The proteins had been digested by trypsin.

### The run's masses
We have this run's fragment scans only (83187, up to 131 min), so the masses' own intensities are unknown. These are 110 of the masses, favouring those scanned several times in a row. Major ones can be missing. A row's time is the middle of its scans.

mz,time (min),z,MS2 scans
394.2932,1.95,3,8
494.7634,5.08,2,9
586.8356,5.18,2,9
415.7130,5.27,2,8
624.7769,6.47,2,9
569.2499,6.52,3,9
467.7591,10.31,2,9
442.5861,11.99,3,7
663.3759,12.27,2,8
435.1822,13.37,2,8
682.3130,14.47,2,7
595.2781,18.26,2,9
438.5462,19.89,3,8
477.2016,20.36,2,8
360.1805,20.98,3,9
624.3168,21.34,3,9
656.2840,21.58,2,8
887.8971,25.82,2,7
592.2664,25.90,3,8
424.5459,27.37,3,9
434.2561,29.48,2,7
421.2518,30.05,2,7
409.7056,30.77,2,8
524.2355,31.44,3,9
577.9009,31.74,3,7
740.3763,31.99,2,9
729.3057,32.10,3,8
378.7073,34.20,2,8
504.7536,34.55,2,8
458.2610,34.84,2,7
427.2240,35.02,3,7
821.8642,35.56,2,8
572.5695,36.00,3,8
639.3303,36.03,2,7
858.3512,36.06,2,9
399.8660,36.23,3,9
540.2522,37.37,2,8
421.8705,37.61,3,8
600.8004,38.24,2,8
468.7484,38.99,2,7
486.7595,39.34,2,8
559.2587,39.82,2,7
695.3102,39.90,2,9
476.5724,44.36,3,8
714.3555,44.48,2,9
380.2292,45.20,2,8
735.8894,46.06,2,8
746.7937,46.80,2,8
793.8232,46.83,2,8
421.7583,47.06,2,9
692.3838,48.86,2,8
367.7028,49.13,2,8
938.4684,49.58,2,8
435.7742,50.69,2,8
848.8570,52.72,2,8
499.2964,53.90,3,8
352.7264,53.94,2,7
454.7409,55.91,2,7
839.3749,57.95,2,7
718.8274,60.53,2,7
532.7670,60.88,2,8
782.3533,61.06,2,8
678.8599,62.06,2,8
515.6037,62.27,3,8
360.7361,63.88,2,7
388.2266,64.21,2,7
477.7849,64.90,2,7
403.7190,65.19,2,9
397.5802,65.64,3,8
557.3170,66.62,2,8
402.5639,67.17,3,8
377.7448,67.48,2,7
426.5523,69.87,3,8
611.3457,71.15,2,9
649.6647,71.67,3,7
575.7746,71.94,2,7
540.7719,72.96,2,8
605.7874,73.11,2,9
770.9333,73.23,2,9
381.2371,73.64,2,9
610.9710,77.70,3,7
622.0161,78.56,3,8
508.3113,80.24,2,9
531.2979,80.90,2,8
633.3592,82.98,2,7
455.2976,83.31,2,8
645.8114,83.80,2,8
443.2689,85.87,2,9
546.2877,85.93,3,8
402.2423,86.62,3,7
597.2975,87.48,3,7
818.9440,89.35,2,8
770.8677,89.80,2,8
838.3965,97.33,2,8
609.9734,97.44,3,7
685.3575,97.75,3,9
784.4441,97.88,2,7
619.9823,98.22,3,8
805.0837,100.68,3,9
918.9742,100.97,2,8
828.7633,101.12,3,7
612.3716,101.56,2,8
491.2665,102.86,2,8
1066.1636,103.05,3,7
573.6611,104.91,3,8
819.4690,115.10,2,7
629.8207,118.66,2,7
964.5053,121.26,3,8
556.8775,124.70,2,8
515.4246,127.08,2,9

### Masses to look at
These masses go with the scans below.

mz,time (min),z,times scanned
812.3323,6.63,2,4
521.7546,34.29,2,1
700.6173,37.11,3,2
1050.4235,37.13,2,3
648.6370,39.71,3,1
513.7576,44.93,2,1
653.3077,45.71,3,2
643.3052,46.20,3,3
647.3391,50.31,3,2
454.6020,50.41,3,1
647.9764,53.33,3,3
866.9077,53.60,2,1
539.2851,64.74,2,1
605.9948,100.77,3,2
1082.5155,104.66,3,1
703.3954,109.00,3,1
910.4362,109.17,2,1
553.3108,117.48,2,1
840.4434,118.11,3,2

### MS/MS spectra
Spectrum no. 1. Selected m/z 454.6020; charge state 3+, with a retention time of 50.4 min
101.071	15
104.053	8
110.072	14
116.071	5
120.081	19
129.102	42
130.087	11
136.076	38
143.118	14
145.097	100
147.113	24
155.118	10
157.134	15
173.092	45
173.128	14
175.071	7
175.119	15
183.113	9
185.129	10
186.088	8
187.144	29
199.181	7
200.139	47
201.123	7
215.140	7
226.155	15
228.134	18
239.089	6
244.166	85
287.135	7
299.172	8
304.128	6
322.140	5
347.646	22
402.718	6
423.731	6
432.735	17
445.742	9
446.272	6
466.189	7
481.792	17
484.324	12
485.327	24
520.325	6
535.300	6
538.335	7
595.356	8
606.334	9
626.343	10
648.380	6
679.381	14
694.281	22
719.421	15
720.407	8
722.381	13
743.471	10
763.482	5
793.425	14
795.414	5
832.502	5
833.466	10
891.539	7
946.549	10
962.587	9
Possible sequences:
- TANLAGAHGVIIPK (very strong)
Interpreted peaks: 147.113 = y1 +K, 244.166 = y2 +P, 763.482 = y7, 891.539 = y9 +GA, 446.272 = y9^2, 962.587 = y10 +A, 481.792 = y10^2, 538.335 = y11^2 +L, 595.356 = y12^2 +N, 173.092 = b2 +TA, 287.135 = b3 +N, 129.102 = y1-H2O, 130.087 = y1-NH3, 226.155 = y2-H2O, 145.097 = a2, 299.172 = internal-ANL, 110.072 = imm H

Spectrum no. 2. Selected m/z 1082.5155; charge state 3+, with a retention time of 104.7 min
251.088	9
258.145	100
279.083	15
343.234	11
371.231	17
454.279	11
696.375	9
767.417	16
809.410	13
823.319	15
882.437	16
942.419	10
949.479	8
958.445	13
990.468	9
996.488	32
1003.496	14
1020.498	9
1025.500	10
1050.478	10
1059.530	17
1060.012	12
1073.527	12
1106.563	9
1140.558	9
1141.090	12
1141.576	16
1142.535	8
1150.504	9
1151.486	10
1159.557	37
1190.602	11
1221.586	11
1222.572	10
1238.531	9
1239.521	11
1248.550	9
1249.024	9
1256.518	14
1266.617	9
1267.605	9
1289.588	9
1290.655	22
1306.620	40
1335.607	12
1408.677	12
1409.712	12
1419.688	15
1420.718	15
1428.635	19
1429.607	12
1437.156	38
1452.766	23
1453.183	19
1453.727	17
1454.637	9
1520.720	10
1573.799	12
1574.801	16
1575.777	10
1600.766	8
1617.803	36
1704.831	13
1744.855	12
Possible sequences:
- SGLLPYGNFEDASSTSPTLFYNDANQHVAK with an M+2 precursor (very strong)
Interpreted peaks: 454.279 = y4, 696.375 = y6 +NQ, 767.417 = y7 +A, 882.437 = y8 +D, 996.488 = y9 +N, 1159.557 = y10 +Y, 1306.620 = y11 +F, 1419.688 = y12 +L, 1520.720 = y13 +T, 1617.803 = y14 +P, 809.410 = y14^2, 1704.831 = y15 +S, 990.468 = y18^2 +SST, 1221.586 = y22^2, 1437.156 = y26^2, 258.145 = b3 +SGL, 371.231 = b4 +L, 949.479 = b9, 1142.535 = y10-NH3, 1289.588 = y11-NH3, 1600.766 = y14-NH3, 1428.635 = y26-NH3^2, 343.234 = a4

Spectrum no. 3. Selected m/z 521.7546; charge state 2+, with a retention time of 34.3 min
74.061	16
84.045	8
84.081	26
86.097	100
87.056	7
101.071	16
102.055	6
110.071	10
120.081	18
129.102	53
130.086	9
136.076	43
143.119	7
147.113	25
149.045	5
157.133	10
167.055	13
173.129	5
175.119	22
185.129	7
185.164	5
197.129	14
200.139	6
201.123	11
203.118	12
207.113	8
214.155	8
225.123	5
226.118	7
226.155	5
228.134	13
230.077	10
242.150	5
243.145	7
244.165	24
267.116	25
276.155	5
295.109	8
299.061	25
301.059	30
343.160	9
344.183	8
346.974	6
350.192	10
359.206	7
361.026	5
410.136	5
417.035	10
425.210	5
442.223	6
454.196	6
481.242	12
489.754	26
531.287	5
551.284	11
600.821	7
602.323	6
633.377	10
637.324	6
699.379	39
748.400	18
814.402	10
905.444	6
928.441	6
Possible sequences:
- M(+15.99)FDFNKPK (very strong)
Interpreted peaks: 147.113 = y1 +K, 244.165 = y2 +P, 633.377 = y5 +FNK, 748.400 = y6 +D, 295.109 = b2 +M(+15.99)F, 410.136 = b3 +D, 129.102 = y1-H2O, 130.086 = y1-NH3, 226.155 = y2-H2O, 267.116 = a2, 489.754 = parent-CH4SO^2, 84.081 = imm K-NH3, 87.056 = imm N, 120.081 = imm F

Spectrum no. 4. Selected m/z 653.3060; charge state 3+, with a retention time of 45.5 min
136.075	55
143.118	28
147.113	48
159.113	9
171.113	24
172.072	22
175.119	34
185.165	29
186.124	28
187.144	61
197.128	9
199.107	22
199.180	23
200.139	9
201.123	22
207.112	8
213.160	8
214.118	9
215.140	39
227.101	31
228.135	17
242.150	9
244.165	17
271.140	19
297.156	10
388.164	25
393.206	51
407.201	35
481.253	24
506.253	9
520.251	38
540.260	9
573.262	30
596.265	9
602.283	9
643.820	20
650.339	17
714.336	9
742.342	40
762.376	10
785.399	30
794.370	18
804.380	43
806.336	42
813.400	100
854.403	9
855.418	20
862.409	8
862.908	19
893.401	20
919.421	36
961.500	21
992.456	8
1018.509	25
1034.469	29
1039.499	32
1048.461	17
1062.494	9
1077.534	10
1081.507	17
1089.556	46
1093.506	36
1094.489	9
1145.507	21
Possible sequences: none found

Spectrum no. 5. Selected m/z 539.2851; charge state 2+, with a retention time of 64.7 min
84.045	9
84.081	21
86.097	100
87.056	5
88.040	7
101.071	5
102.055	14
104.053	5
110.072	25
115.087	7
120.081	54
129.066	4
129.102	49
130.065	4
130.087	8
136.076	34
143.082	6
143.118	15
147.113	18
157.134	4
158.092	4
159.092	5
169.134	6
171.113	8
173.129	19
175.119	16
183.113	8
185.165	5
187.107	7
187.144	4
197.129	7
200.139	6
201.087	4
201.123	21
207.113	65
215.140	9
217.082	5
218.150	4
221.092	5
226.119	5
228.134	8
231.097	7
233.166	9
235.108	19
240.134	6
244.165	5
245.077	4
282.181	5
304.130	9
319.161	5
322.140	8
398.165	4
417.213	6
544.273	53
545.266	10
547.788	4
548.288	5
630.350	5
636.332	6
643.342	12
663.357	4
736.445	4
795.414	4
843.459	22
Possible sequences:
- SFSLVPQGDK (very strong)
Interpreted peaks: 147.113 = y1 +K, 319.161 = y3 +GD, 544.273 = y5 +PQ, 643.342 = y6 +V, 843.459 = y8 +SL, 235.108 = b2 +SF, 322.140 = b3 +S, 129.102 = y1-H2O, 130.087 = y1-NH3, 304.130 = b3-H2O, 417.213 = b4-H2O, 207.113 = a2, 169.134 = internal-VP-CO, 173.129 = internal-SL-CO, 183.113 = internal-SL-H2O, 197.129 = internal-VP, 201.123 = internal-SL, 226.119 = internal-PQ, 398.165 = internal-PQGD, 84.045 = imm Q-NH3, 84.081 = imm K-NH3, 86.097 = imm L/I, 88.040 = imm D, 101.071 = imm Q, 120.081 = imm F

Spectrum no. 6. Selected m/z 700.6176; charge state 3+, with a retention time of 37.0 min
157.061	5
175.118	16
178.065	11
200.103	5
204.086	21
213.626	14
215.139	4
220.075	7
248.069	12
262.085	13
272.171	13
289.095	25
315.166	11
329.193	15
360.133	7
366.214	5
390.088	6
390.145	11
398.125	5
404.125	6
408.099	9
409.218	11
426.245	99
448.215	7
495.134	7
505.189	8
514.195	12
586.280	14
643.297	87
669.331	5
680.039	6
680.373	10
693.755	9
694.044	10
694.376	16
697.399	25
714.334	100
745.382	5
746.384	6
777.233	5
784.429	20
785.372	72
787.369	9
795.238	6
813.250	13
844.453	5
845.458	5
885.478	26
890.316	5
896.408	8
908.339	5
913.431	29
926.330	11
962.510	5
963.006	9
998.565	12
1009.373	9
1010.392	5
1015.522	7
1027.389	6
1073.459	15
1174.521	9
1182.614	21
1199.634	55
Possible sequences:
- C(+57.02)SC(+57.02)SSSSGLTC(+57.02)QAAGC(+57.02)PPGR (very strong)
Interpreted peaks: 175.118 = y1 +R, 329.193 = y3 +PG, 426.245 = y4 +P, 213.626 = y4^2, 586.280 = y5 +C(+57.02), 643.297 = y6 +G, 714.334 = y7 +A, 785.372 = y8 +A, 913.431 = y9 +Q, 1073.459 = y10 +C(+57.02), 248.069 = b2 +C(+57.02)S, 408.099 = b3 +C(+57.02), 495.134 = b4 +S, 813.250 = b8, 926.330 = b9 +L, 1027.389 = b10 +T, 409.218 = y4-NH3, 896.408 = y9-NH3, 390.088 = b3-H2O, 795.238 = b8-H2O, 1009.373 = b10-H2O, 220.075 = a2, 200.103 = internal-QA, 215.139 = internal-LT, 262.085 = internal-TC(+57.02), 289.095 = internal-C(+57.02)Q, 360.133 = internal-C(+57.02)QA, 390.145 = internal-TC(+57.02)Q

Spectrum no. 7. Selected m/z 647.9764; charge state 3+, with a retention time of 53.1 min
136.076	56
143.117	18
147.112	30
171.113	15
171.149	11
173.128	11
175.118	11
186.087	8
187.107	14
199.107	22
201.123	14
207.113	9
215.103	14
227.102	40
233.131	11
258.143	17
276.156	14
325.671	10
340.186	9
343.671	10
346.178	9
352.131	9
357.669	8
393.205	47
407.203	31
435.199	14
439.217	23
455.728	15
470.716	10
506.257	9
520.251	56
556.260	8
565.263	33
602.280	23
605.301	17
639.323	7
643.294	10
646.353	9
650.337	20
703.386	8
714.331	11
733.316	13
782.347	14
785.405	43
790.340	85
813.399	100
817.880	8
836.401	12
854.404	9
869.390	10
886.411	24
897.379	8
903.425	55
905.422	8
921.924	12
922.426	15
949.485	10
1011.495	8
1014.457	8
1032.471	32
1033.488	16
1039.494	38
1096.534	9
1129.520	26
Possible sequences: none found

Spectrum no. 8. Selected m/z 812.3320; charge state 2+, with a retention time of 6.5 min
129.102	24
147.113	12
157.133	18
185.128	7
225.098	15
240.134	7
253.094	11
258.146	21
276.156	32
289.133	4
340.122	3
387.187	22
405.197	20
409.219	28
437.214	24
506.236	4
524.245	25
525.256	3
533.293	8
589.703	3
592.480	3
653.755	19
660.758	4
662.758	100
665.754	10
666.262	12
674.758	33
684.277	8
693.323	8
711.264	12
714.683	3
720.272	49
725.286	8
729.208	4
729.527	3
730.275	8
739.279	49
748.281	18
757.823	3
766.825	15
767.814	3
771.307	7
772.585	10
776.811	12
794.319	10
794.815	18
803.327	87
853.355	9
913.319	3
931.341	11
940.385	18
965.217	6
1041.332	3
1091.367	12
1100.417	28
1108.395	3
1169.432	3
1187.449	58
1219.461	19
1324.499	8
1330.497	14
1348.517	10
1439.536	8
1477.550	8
Possible sequences:
- ALDHSC(+57.02)SC(+57.02)C(+57.02)KEEK (very strong)
Interpreted peaks: 147.113 = y1 +K, 276.156 = y2 +E, 405.197 = y3 +E, 533.293 = y4 +K, 693.323 = y5 +C(+57.02), 853.355 = y6 +C(+57.02), 940.385 = y7 +S, 1100.417 = y8 +C(+57.02), 1187.449 = y9 +S, 1324.499 = y10 +H, 662.758 = y10^2, 1439.536 = y11 +D, 720.272 = y11^2, 776.811 = y12^2 +L, 185.128 = b2 +AL, 437.214 = b4 +DH, 524.245 = b5 +S, 684.277 = b6 +C(+57.02), 771.307 = b7 +S, 931.341 = b8 +C(+57.02), 1091.367 = b9 +C(+57.02), 1219.461 = b10 +K, 1348.517 = b11 +E, 674.758 = b11^2, 1477.550 = b12 +E, 739.279 = b12^2, 129.102 = y1-H2O, 258.146 = y2-H2O, 387.187 = y3-H2O, 1169.432 = y9-H2O, 653.755 = y10-H2O^2, 711.264 = y11-H2O^2, 767.814 = y12-H2O^2, 506.236 = b5-H2O, 666.262 = b6-H2O, 1330.497 = b11-H2O, 665.754 = b11-H2O^2, 730.275 = b12-H2O^2, 157.133 = a2, 409.219 = a4, 803.327 = parent-H2O^2, 225.098 = internal-HS, 253.094 = internal-DH, 289.133 = internal-C(+57.02)K, 340.122 = internal-DHS

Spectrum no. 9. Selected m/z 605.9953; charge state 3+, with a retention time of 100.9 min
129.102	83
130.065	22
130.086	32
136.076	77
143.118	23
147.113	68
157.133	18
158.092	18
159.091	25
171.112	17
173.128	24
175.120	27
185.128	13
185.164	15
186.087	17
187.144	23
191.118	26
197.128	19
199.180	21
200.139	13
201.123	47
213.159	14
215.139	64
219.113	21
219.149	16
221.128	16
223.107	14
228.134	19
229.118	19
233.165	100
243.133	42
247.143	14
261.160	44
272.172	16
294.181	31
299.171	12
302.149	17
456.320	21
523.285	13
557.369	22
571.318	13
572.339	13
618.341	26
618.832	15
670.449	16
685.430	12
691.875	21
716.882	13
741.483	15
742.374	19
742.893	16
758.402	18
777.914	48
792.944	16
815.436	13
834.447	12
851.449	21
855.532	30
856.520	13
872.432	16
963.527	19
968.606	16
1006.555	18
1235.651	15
Possible sequences:
- IFATFTQEQVDKIFK with an M+1 precursor (very strong)
Interpreted peaks: 147.113 = y1 +K, 294.181 = y2 +F, 1006.555 = y8, 1235.651 = y10 +TQ, 618.341 = y10^2, 691.875 = y11^2 +F, 777.914 = y13^2 +AT, 851.449 = y14^2 +F, 261.160 = b2 +IF, 129.102 = y1-H2O, 130.086 = y1-NH3, 233.165 = a2

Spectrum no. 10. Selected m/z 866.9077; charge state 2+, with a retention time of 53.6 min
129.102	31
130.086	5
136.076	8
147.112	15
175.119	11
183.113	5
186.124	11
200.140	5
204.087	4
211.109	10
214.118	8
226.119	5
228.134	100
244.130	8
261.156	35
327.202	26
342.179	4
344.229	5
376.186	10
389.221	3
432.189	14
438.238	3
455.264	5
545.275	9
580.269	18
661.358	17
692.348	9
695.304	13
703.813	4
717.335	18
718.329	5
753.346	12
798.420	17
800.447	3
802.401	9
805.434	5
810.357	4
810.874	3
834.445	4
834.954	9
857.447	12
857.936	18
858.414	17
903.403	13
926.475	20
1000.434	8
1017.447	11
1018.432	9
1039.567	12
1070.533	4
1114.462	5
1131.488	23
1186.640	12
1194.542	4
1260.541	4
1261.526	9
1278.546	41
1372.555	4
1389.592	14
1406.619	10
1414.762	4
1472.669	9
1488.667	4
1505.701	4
Possible sequences:
- INVQFNNGEHGFDNK (very strong)
Interpreted peaks: 147.112 = y1 +K, 261.156 = y2 +N, 376.186 = y3 +D, 580.269 = y5 +GF, 717.335 = y6 +H, 903.403 = y8 +GE, 1017.447 = y9 +N, 1131.488 = y10 +N, 1278.546 = y11 +F, 1406.619 = y12 +Q, 703.813 = y12^2, 1505.701 = y13 +V, 753.346 = y13^2, 810.357 = y14^2 +N, 228.134 = b2 +IN, 327.202 = b3 +V, 455.264 = b4 +Q, 1472.669 = b13, 129.102 = y1-H2O, 130.086 = y1-NH3, 244.130 = y2-NH3, 1000.434 = y9-NH3, 1114.462 = y10-NH3, 1260.541 = y11-H2O, 1261.526 = y11-NH3, 1389.592 = y12-NH3, 695.304 = y12-NH3^2, 1488.667 = y13-NH3, 211.109 = b2-NH3, 438.238 = b4-NH3, 200.140 = a2, 858.414 = parent-NH3^2, 186.124 = internal-NV-CO, 214.118 = internal-NV, 342.179 = internal-NVQ

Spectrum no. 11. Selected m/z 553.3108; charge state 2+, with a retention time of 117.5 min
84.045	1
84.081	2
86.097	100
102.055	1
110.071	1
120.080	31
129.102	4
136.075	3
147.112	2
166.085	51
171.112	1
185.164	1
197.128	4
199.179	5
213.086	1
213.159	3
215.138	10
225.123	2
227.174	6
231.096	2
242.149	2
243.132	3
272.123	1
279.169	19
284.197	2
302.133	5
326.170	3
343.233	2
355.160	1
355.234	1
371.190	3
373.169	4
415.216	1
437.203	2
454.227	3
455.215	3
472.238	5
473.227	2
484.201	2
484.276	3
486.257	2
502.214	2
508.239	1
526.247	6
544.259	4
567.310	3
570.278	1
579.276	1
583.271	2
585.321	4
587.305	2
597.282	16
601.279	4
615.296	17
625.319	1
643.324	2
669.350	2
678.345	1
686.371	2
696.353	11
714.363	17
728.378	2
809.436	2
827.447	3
Possible sequences:
- EITEAAVLLF (very strong)
Interpreted peaks: 166.085 = y1 +F, 279.169 = y2 +L, 243.132 = b2 +EI, 473.227 = b4 +TE, 544.259 = b5 +A, 615.296 = b6 +A, 714.363 = b7 +V, 827.447 = b8 +L, 225.123 = b2-H2O, 326.170 = b3-H2O, 455.215 = b4-H2O, 526.247 = b5-H2O, 597.282 = b6-H2O, 696.353 = b7-H2O, 809.436 = b8-H2O, 102.055 = a1, 215.138 = a2, 587.305 = a6, 686.371 = a7, 171.112 = internal-AV, 185.164 = internal-VL-CO, 199.179 = internal-LL-CO, 213.086 = internal-TE-H2O, 213.159 = internal-VL, 227.174 = internal-LL, 231.096 = internal-TE, 242.149 = internal-AAV, 272.123 = internal-EAA, 284.197 = internal-AVL, 302.133 = internal-TEA, 355.234 = internal-AAVL, 371.190 = internal-EAAV, 373.169 = internal-TEAA, 415.216 = internal-ITEA, 84.045 = imm E-H2O, 86.097 = imm L/I, 120.080 = imm F

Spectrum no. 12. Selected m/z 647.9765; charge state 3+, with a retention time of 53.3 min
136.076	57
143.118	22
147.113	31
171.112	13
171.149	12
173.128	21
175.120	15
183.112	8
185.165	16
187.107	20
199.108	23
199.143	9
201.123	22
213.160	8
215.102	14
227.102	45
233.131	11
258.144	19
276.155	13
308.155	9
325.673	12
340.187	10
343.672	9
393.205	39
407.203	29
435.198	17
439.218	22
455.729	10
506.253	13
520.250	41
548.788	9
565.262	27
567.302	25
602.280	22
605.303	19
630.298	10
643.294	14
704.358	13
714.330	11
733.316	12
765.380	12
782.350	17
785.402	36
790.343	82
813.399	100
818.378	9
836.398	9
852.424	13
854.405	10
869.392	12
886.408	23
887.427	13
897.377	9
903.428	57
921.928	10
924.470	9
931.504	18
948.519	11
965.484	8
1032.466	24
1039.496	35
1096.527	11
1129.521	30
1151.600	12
Possible sequences: not identified

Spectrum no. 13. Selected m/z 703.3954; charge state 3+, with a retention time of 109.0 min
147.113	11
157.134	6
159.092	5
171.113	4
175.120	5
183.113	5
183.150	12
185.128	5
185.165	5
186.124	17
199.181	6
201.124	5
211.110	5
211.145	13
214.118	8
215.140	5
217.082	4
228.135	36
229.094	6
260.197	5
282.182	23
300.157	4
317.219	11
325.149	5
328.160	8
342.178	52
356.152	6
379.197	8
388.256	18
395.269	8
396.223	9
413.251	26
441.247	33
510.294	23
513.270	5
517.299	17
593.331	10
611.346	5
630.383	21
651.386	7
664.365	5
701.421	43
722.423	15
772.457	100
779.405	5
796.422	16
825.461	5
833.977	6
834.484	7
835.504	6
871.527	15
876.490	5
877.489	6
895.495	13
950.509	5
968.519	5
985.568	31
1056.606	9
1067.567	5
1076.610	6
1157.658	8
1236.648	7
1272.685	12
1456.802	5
Possible sequences: unknown

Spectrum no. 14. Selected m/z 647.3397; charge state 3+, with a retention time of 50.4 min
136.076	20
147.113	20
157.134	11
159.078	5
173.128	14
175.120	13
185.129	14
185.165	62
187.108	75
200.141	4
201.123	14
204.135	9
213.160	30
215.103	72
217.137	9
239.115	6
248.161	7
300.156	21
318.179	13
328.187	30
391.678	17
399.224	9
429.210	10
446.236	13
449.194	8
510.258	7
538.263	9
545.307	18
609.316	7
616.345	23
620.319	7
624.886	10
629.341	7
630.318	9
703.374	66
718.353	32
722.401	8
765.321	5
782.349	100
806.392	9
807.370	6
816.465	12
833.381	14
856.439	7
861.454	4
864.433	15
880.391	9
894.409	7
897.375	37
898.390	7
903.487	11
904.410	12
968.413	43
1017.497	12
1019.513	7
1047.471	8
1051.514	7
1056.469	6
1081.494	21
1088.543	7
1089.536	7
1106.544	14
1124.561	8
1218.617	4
Possible sequences:
- VIVC(+57.02)HLGNGSSISAVQNGK (very strong)
Interpreted peaks: 147.113 = y1 +K, 204.135 = y2 +G, 318.179 = y3 +N, 446.236 = y4 +Q, 545.307 = y5 +V, 616.345 = y6 +A, 703.374 = y7 +S, 816.465 = y8 +I, 903.487 = y9 +S, 1218.617 = y13, 864.433 = y17^2, 213.160 = b2 +VI, 609.316 = b5 +VC(+57.02)H, 722.401 = b6 +L, 1124.561 = b11, 187.108 = y2-NH3, 429.210 = y4-NH3, 300.156 = y6-NH3^2, 806.392 = y16-NH3^2, 1019.513 = b10-H2O, 510.258 = b10-H2O^2, 1106.544 = b11-H2O, 185.165 = a2, 159.078 = internal-SA, 173.128 = internal-SI-CO, 201.123 = internal-SI
Looks chimeric with: DVLADPM(+15.99)YNNK (2+, m/z 648.30): 215.103 = b2, 328.187 = b3, 399.224 = b4, 538.263 = y4, 782.349 = y6, 897.375 = y7, 968.413 = y8, 1081.494 = y9

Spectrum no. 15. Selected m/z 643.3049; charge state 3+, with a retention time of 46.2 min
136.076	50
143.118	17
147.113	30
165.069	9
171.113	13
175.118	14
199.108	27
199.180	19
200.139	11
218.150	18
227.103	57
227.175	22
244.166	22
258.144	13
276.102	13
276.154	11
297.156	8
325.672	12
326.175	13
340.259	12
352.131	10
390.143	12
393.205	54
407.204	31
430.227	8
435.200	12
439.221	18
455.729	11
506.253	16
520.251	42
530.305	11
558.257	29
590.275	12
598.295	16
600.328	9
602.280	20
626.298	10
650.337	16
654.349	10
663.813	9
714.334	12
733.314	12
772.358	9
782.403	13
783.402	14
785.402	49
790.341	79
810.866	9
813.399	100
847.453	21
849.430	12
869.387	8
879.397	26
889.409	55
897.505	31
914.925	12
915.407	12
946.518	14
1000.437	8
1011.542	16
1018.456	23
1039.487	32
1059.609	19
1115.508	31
Possible sequences:
- VAHREGYPEVGMYYEK (very strong)
Interpreted peaks: 147.113 = y1 +K, 276.154 = y2 +E, 439.221 = y3 +Y, 602.280 = y4 +Y, 733.314 = y5 +M, 790.341 = y6 +G, 889.409 = y7 +V, 1018.456 = y8 +E, 1115.508 = y9 +P, 558.257 = y9^2, 810.866 = y13^2, 879.397 = y14^2 +H, 914.925 = y15^2 +A, 171.113 = b2 +VA, 297.156 = b5^2 +HRE, 650.337 = b6 +G, 325.672 = b6^2, 813.399 = b7 +Y, 407.204 = b7^2, 455.729 = b8^2 +P, 1039.487 = b9 +E, 520.251 = b9^2, 598.295 = b11^2 +VG, 663.813 = b12^2 +M, 258.144 = y2-H2O, 1000.437 = y8-H2O, 143.118 = a2, 785.402 = a7, 199.108 = internal-PE-CO, 227.103 = internal-PE, 352.131 = internal-GMY, 136.076 = imm Y

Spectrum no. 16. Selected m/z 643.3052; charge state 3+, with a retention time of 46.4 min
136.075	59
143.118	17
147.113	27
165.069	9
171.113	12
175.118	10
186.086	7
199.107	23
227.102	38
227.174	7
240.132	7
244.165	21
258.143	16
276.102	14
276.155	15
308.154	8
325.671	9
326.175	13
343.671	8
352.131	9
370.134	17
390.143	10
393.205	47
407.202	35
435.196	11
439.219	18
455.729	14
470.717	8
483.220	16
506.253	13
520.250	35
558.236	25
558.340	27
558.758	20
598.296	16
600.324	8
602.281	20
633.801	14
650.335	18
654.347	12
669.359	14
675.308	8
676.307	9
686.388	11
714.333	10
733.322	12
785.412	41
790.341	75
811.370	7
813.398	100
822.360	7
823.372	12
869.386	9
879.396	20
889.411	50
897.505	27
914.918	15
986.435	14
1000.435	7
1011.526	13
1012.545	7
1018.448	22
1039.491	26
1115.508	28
The same precursor as scan 15 and at about the same time. Shared peaks include that scan's y4, y5, y6, y7, y8, y9, y14^2 and y15^2.
Possible sequences:
- VAHREGYPEVGMYYEK (very strong)
Interpreted peaks: 147.113 = y1 +K, 276.155 = y2 +E, 439.219 = y3 +Y, 602.281 = y4 +Y, 733.322 = y5 +M, 790.341 = y6 +G, 889.411 = y7 +V, 1018.448 = y8 +E, 1115.508 = y9 +P, 879.396 = y14^2, 914.918 = y15^2 +A, 171.113 = b2 +VA, 650.335 = b6, 325.671 = b6^2, 813.398 = b7 +Y, 407.202 = b7^2, 455.729 = b8^2 +P, 1039.491 = b9 +E, 520.250 = b9^2, 598.296 = b11^2 +VG, 258.143 = y2-H2O, 1000.435 = y8-H2O, 143.118 = a2, 199.107 = internal-PE-CO, 227.102 = internal-PE, 352.131 = internal-GMY, 136.075 = imm Y

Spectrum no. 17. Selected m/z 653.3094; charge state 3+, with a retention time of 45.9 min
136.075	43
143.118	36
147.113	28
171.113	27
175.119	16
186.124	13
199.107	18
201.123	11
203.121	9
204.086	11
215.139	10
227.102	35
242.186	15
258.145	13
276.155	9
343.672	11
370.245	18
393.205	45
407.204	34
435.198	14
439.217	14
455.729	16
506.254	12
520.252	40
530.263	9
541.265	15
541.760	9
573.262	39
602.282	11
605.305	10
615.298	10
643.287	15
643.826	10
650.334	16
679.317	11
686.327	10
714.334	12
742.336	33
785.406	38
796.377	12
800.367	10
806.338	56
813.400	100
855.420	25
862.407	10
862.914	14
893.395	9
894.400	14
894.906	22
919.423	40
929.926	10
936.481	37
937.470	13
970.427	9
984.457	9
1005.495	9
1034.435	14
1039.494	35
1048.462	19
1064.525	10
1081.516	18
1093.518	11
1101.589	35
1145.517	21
Possible sequences: no confident match

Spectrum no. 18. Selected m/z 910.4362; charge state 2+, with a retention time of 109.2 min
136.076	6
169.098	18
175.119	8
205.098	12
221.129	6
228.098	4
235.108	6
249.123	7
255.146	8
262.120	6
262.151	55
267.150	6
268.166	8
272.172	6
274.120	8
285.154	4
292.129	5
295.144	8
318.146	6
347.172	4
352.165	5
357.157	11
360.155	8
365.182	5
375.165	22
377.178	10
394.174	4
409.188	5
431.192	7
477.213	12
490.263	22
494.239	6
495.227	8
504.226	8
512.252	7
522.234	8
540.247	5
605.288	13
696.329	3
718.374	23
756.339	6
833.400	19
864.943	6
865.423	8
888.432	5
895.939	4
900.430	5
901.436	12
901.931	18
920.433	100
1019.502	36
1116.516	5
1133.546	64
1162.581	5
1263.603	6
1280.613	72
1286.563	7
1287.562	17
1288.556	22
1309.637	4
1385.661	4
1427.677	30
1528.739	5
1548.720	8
Possible sequences:
- FGSTFFNVSDLDLDSR (strong)
Interpreted peaks: 175.119 = y1 +R, 262.151 = y2 +S, 377.178 = y3 +D, 490.263 = y4 +L, 605.288 = y5 +D, 718.374 = y6 +L, 833.400 = y7 +D, 920.433 = y8 +S, 1019.502 = y9 +V, 1133.546 = y10 +N, 1280.613 = y11 +F, 1427.677 = y12 +F, 1528.739 = y13 +T, 205.098 = b2 +FG, 292.129 = b3 +S, 540.247 = b5 +TF, 900.430 = b8 +FNV, 360.155 = y3-NH3, 1116.516 = y10-NH3, 274.120 = b3-H2O, 375.165 = b4-H2O, 522.234 = b5-H2O, 512.252 = a5, 221.129 = internal-TF-CO, 249.123 = internal-TF, 262.120 = internal-FN, 267.150 = internal-FF-CO, 295.144 = internal-FF, 409.188 = internal-FFN

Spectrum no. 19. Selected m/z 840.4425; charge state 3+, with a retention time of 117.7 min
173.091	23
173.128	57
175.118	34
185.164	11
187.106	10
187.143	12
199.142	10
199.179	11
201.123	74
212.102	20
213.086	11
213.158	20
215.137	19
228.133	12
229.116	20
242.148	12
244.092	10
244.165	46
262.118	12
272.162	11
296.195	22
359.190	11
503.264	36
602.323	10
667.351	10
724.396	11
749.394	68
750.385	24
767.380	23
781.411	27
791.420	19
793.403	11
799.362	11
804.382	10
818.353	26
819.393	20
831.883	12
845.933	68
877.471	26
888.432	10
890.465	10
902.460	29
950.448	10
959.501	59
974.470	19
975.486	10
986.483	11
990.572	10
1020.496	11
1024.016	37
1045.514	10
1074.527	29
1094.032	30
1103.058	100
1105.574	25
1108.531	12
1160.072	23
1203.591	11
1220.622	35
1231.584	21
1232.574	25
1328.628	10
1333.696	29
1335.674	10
Possible sequences:
- LSIGTENIEDILDDLKGGFEALR with an M+1 precursor (very strong)
Interpreted peaks: 175.118 = y1 +R, 749.394 = y7, 990.572 = y9 +LK, 1220.622 = y11 +DD, 1333.696 = y12 +L, 667.351 = y12^2, 781.411 = y14^2 +DI, 845.933 = y15^2 +E, 902.460 = y16^2 +I, 959.501 = y17^2 +N, 1024.016 = y18^2 +E, 1074.527 = y19^2 +T, 1103.058 = y20^2 +G, 201.123 = b2 +LS, 1203.591 = y11-NH3, 1094.032 = y20-H2O^2, 296.195 = b3-H2O, 173.128 = a2, 228.133 = internal-NI, 229.116 = internal-DI, 244.092 = internal-EN, 262.118 = internal-GGF, 272.162 = internal-IGT, 359.190 = internal-SIGT

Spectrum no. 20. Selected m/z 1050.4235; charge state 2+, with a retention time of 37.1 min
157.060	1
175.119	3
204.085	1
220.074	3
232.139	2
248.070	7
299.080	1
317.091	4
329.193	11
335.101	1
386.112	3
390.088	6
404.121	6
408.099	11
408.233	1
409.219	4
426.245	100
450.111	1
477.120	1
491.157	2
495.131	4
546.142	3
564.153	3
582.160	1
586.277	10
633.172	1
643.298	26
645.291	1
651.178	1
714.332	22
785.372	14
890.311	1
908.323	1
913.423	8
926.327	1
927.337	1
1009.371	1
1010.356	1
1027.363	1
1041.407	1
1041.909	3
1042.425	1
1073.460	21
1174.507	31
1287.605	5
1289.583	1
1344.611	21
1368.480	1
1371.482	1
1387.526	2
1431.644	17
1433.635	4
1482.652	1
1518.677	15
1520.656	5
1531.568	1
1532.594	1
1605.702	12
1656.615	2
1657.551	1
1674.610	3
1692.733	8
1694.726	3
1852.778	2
The same neutral mass as scan 6, at another charge and at about the same time. Recurring here: scan 6's y3, y4, y5, y6, y7, y8, y9 and y10.
Possible sequences:
- C(+57.02)SC(+57.02)SSSSGLTC(+57.02)QAAGC(+57.02)PPGR (very strong)
Interpreted peaks: 175.119 = y1 +R, 232.139 = y2 +G, 329.193 = y3 +P, 426.245 = y4 +P, 586.277 = y5 +C(+57.02), 643.298 = y6 +G, 714.332 = y7 +A, 785.372 = y8 +A, 913.423 = y9 +Q, 1073.460 = y10 +C(+57.02), 1174.507 = y11 +T, 1287.605 = y12 +L, 1344.611 = y13 +G, 1431.644 = y14 +S, 1518.677 = y15 +S, 1605.702 = y16 +S, 1692.733 = y17 +S, 1852.778 = y18 +C(+57.02), 248.070 = b2 +C(+57.02)S, 408.099 = b3 +C(+57.02), 495.131 = b4 +S, 582.160 = b5 +S, 926.327 = b9, 1674.610 = b16, 408.233 = y4-H2O, 409.219 = y4-NH3, 390.088 = b3-H2O, 477.120 = b4-H2O, 564.153 = b5-H2O, 651.178 = b6-H2O, 908.323 = b9-H2O, 1009.371 = b10-H2O, 1368.480 = b13-H2O, 1657.551 = b16-NH3, 220.074 = a2, 1041.407 = parent-H2O^2, 1041.909 = parent-NH3^2, 317.091 = internal-SC(+57.02)S-H2O, 335.101 = internal-SC(+57.02)S, 927.337 = b9 isotope

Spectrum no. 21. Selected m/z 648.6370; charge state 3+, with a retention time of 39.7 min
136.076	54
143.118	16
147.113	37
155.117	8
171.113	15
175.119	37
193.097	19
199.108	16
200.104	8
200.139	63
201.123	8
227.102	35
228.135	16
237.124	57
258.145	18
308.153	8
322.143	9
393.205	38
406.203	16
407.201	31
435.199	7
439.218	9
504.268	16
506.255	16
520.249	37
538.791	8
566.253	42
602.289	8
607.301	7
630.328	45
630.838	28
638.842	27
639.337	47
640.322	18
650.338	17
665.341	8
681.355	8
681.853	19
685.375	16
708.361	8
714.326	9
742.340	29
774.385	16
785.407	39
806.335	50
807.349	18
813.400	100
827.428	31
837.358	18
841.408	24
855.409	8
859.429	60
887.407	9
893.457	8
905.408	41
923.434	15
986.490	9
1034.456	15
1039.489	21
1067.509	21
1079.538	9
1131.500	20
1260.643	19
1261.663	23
Relative to scan 16, the neutral mass is about 16.00 Da heavier. Shared peaks include scan 16's b6, b7, b7^2, b9, b9^2, y1, y3 and y4. Moved by the same mass, divided by the ion's charge: that scan's y6 to 806.335, y7 to 905.408, y8 to 1034.456, y9 to 1131.500, y14^2 to 887.407.
Possible sequences:
- VAHREGYPEVGM(+15.99)YYEK (very strong)
Interpreted peaks: 147.113 = y1 +K, 439.218 = y3 +YE, 602.289 = y4 +Y, 806.335 = y6 +GM(+15.99), 905.408 = y7 +V, 1034.456 = y8 +E, 1131.500 = y9 +P, 566.253 = y9^2, 887.407 = y14^2, 171.113 = b2 +VA, 650.338 = b6, 813.400 = b7 +Y, 407.201 = b7^2, 1039.489 = b9 +PE, 520.249 = b9^2, 258.145 = y2-H2O, 742.340 = y6-CH4SO, 841.408 = y7-CH4SO, 1067.509 = y9-CH4SO, 143.118 = a2, 785.407 = a7, 136.076 = imm Y

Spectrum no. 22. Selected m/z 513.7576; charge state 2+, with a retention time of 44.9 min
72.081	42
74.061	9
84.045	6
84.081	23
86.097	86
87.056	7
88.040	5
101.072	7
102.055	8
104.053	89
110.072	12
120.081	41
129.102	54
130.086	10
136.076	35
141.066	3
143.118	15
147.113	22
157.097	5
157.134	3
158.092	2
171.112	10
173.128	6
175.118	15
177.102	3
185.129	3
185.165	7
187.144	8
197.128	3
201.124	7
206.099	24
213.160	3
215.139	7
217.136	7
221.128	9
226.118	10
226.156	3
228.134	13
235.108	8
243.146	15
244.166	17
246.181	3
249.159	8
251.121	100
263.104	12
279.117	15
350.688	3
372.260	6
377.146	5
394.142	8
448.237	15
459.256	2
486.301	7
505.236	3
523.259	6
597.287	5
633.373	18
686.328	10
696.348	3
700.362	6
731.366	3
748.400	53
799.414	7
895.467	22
Relative to scan 3, the neutral mass is about 15.99 Da lighter. The peaks in common include that scan's y1, y2, y5 and y6. Shifted by that mass: scan 3's b2 to 279.117, b3 to 394.142.
Possible sequences:
- MFDFNKPK (very strong)
Interpreted peaks: 147.113 = y1 +K, 244.166 = y2 +P, 372.260 = y3 +K, 486.301 = y4 +N, 633.373 = y5 +F, 748.400 = y6 +D, 895.467 = y7 +F, 448.237 = y7^2, 279.117 = b2 +MF, 394.142 = b3 +D, 129.102 = y1-H2O, 130.086 = y1-NH3, 226.156 = y2-H2O, 731.366 = y6-NH3, 251.121 = a2, 235.108 = internal-FD-CO, 243.146 = internal-NK, 263.104 = internal-FD, 377.146 = internal-DFN, 84.081 = imm K-NH3, 87.056 = imm N, 88.040 = imm D, 104.053 = imm M, 120.081 = imm F

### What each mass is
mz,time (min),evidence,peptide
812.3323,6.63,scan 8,ALDHSC(+57.02)SC(+57.02)C(+57.02)KEEK
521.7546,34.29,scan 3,M(+15.99)FDFNKPK
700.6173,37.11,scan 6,C(+57.02)SC(+57.02)SSSSGLTC(+57.02)QAAGC(+57.02)PPGR
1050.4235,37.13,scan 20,C(+57.02)SC(+57.02)SSSSGLTC(+57.02)QAAGC(+57.02)PPGR
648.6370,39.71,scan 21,VAHREGYPEVGM(+15.99)YYEK
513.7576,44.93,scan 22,MFDFNKPK
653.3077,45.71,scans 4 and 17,unassigned
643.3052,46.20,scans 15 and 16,VAHREGYPEVGMYYEK
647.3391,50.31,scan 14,VIVC(+57.02)HLGNGSSISAVQNGK
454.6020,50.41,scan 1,TANLAGAHGVIIPK
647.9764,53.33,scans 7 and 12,unassigned
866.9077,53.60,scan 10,INVQFNNGEHGFDNK
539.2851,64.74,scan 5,SFSLVPQGDK
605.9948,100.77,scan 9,IFATFTQEQVDKIFK with an M+1 precursor
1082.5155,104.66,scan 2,SGLLPYGNFEDASSTSPTLFYNDANQHVAK with an M+2 precursor
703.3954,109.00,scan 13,unassigned
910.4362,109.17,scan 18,FGSTFFNVSDLDLDSR
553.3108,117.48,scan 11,EITEAAVLLF
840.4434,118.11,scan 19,LSIGTENIEDILDDLKGGFEALR with an M+1 precursor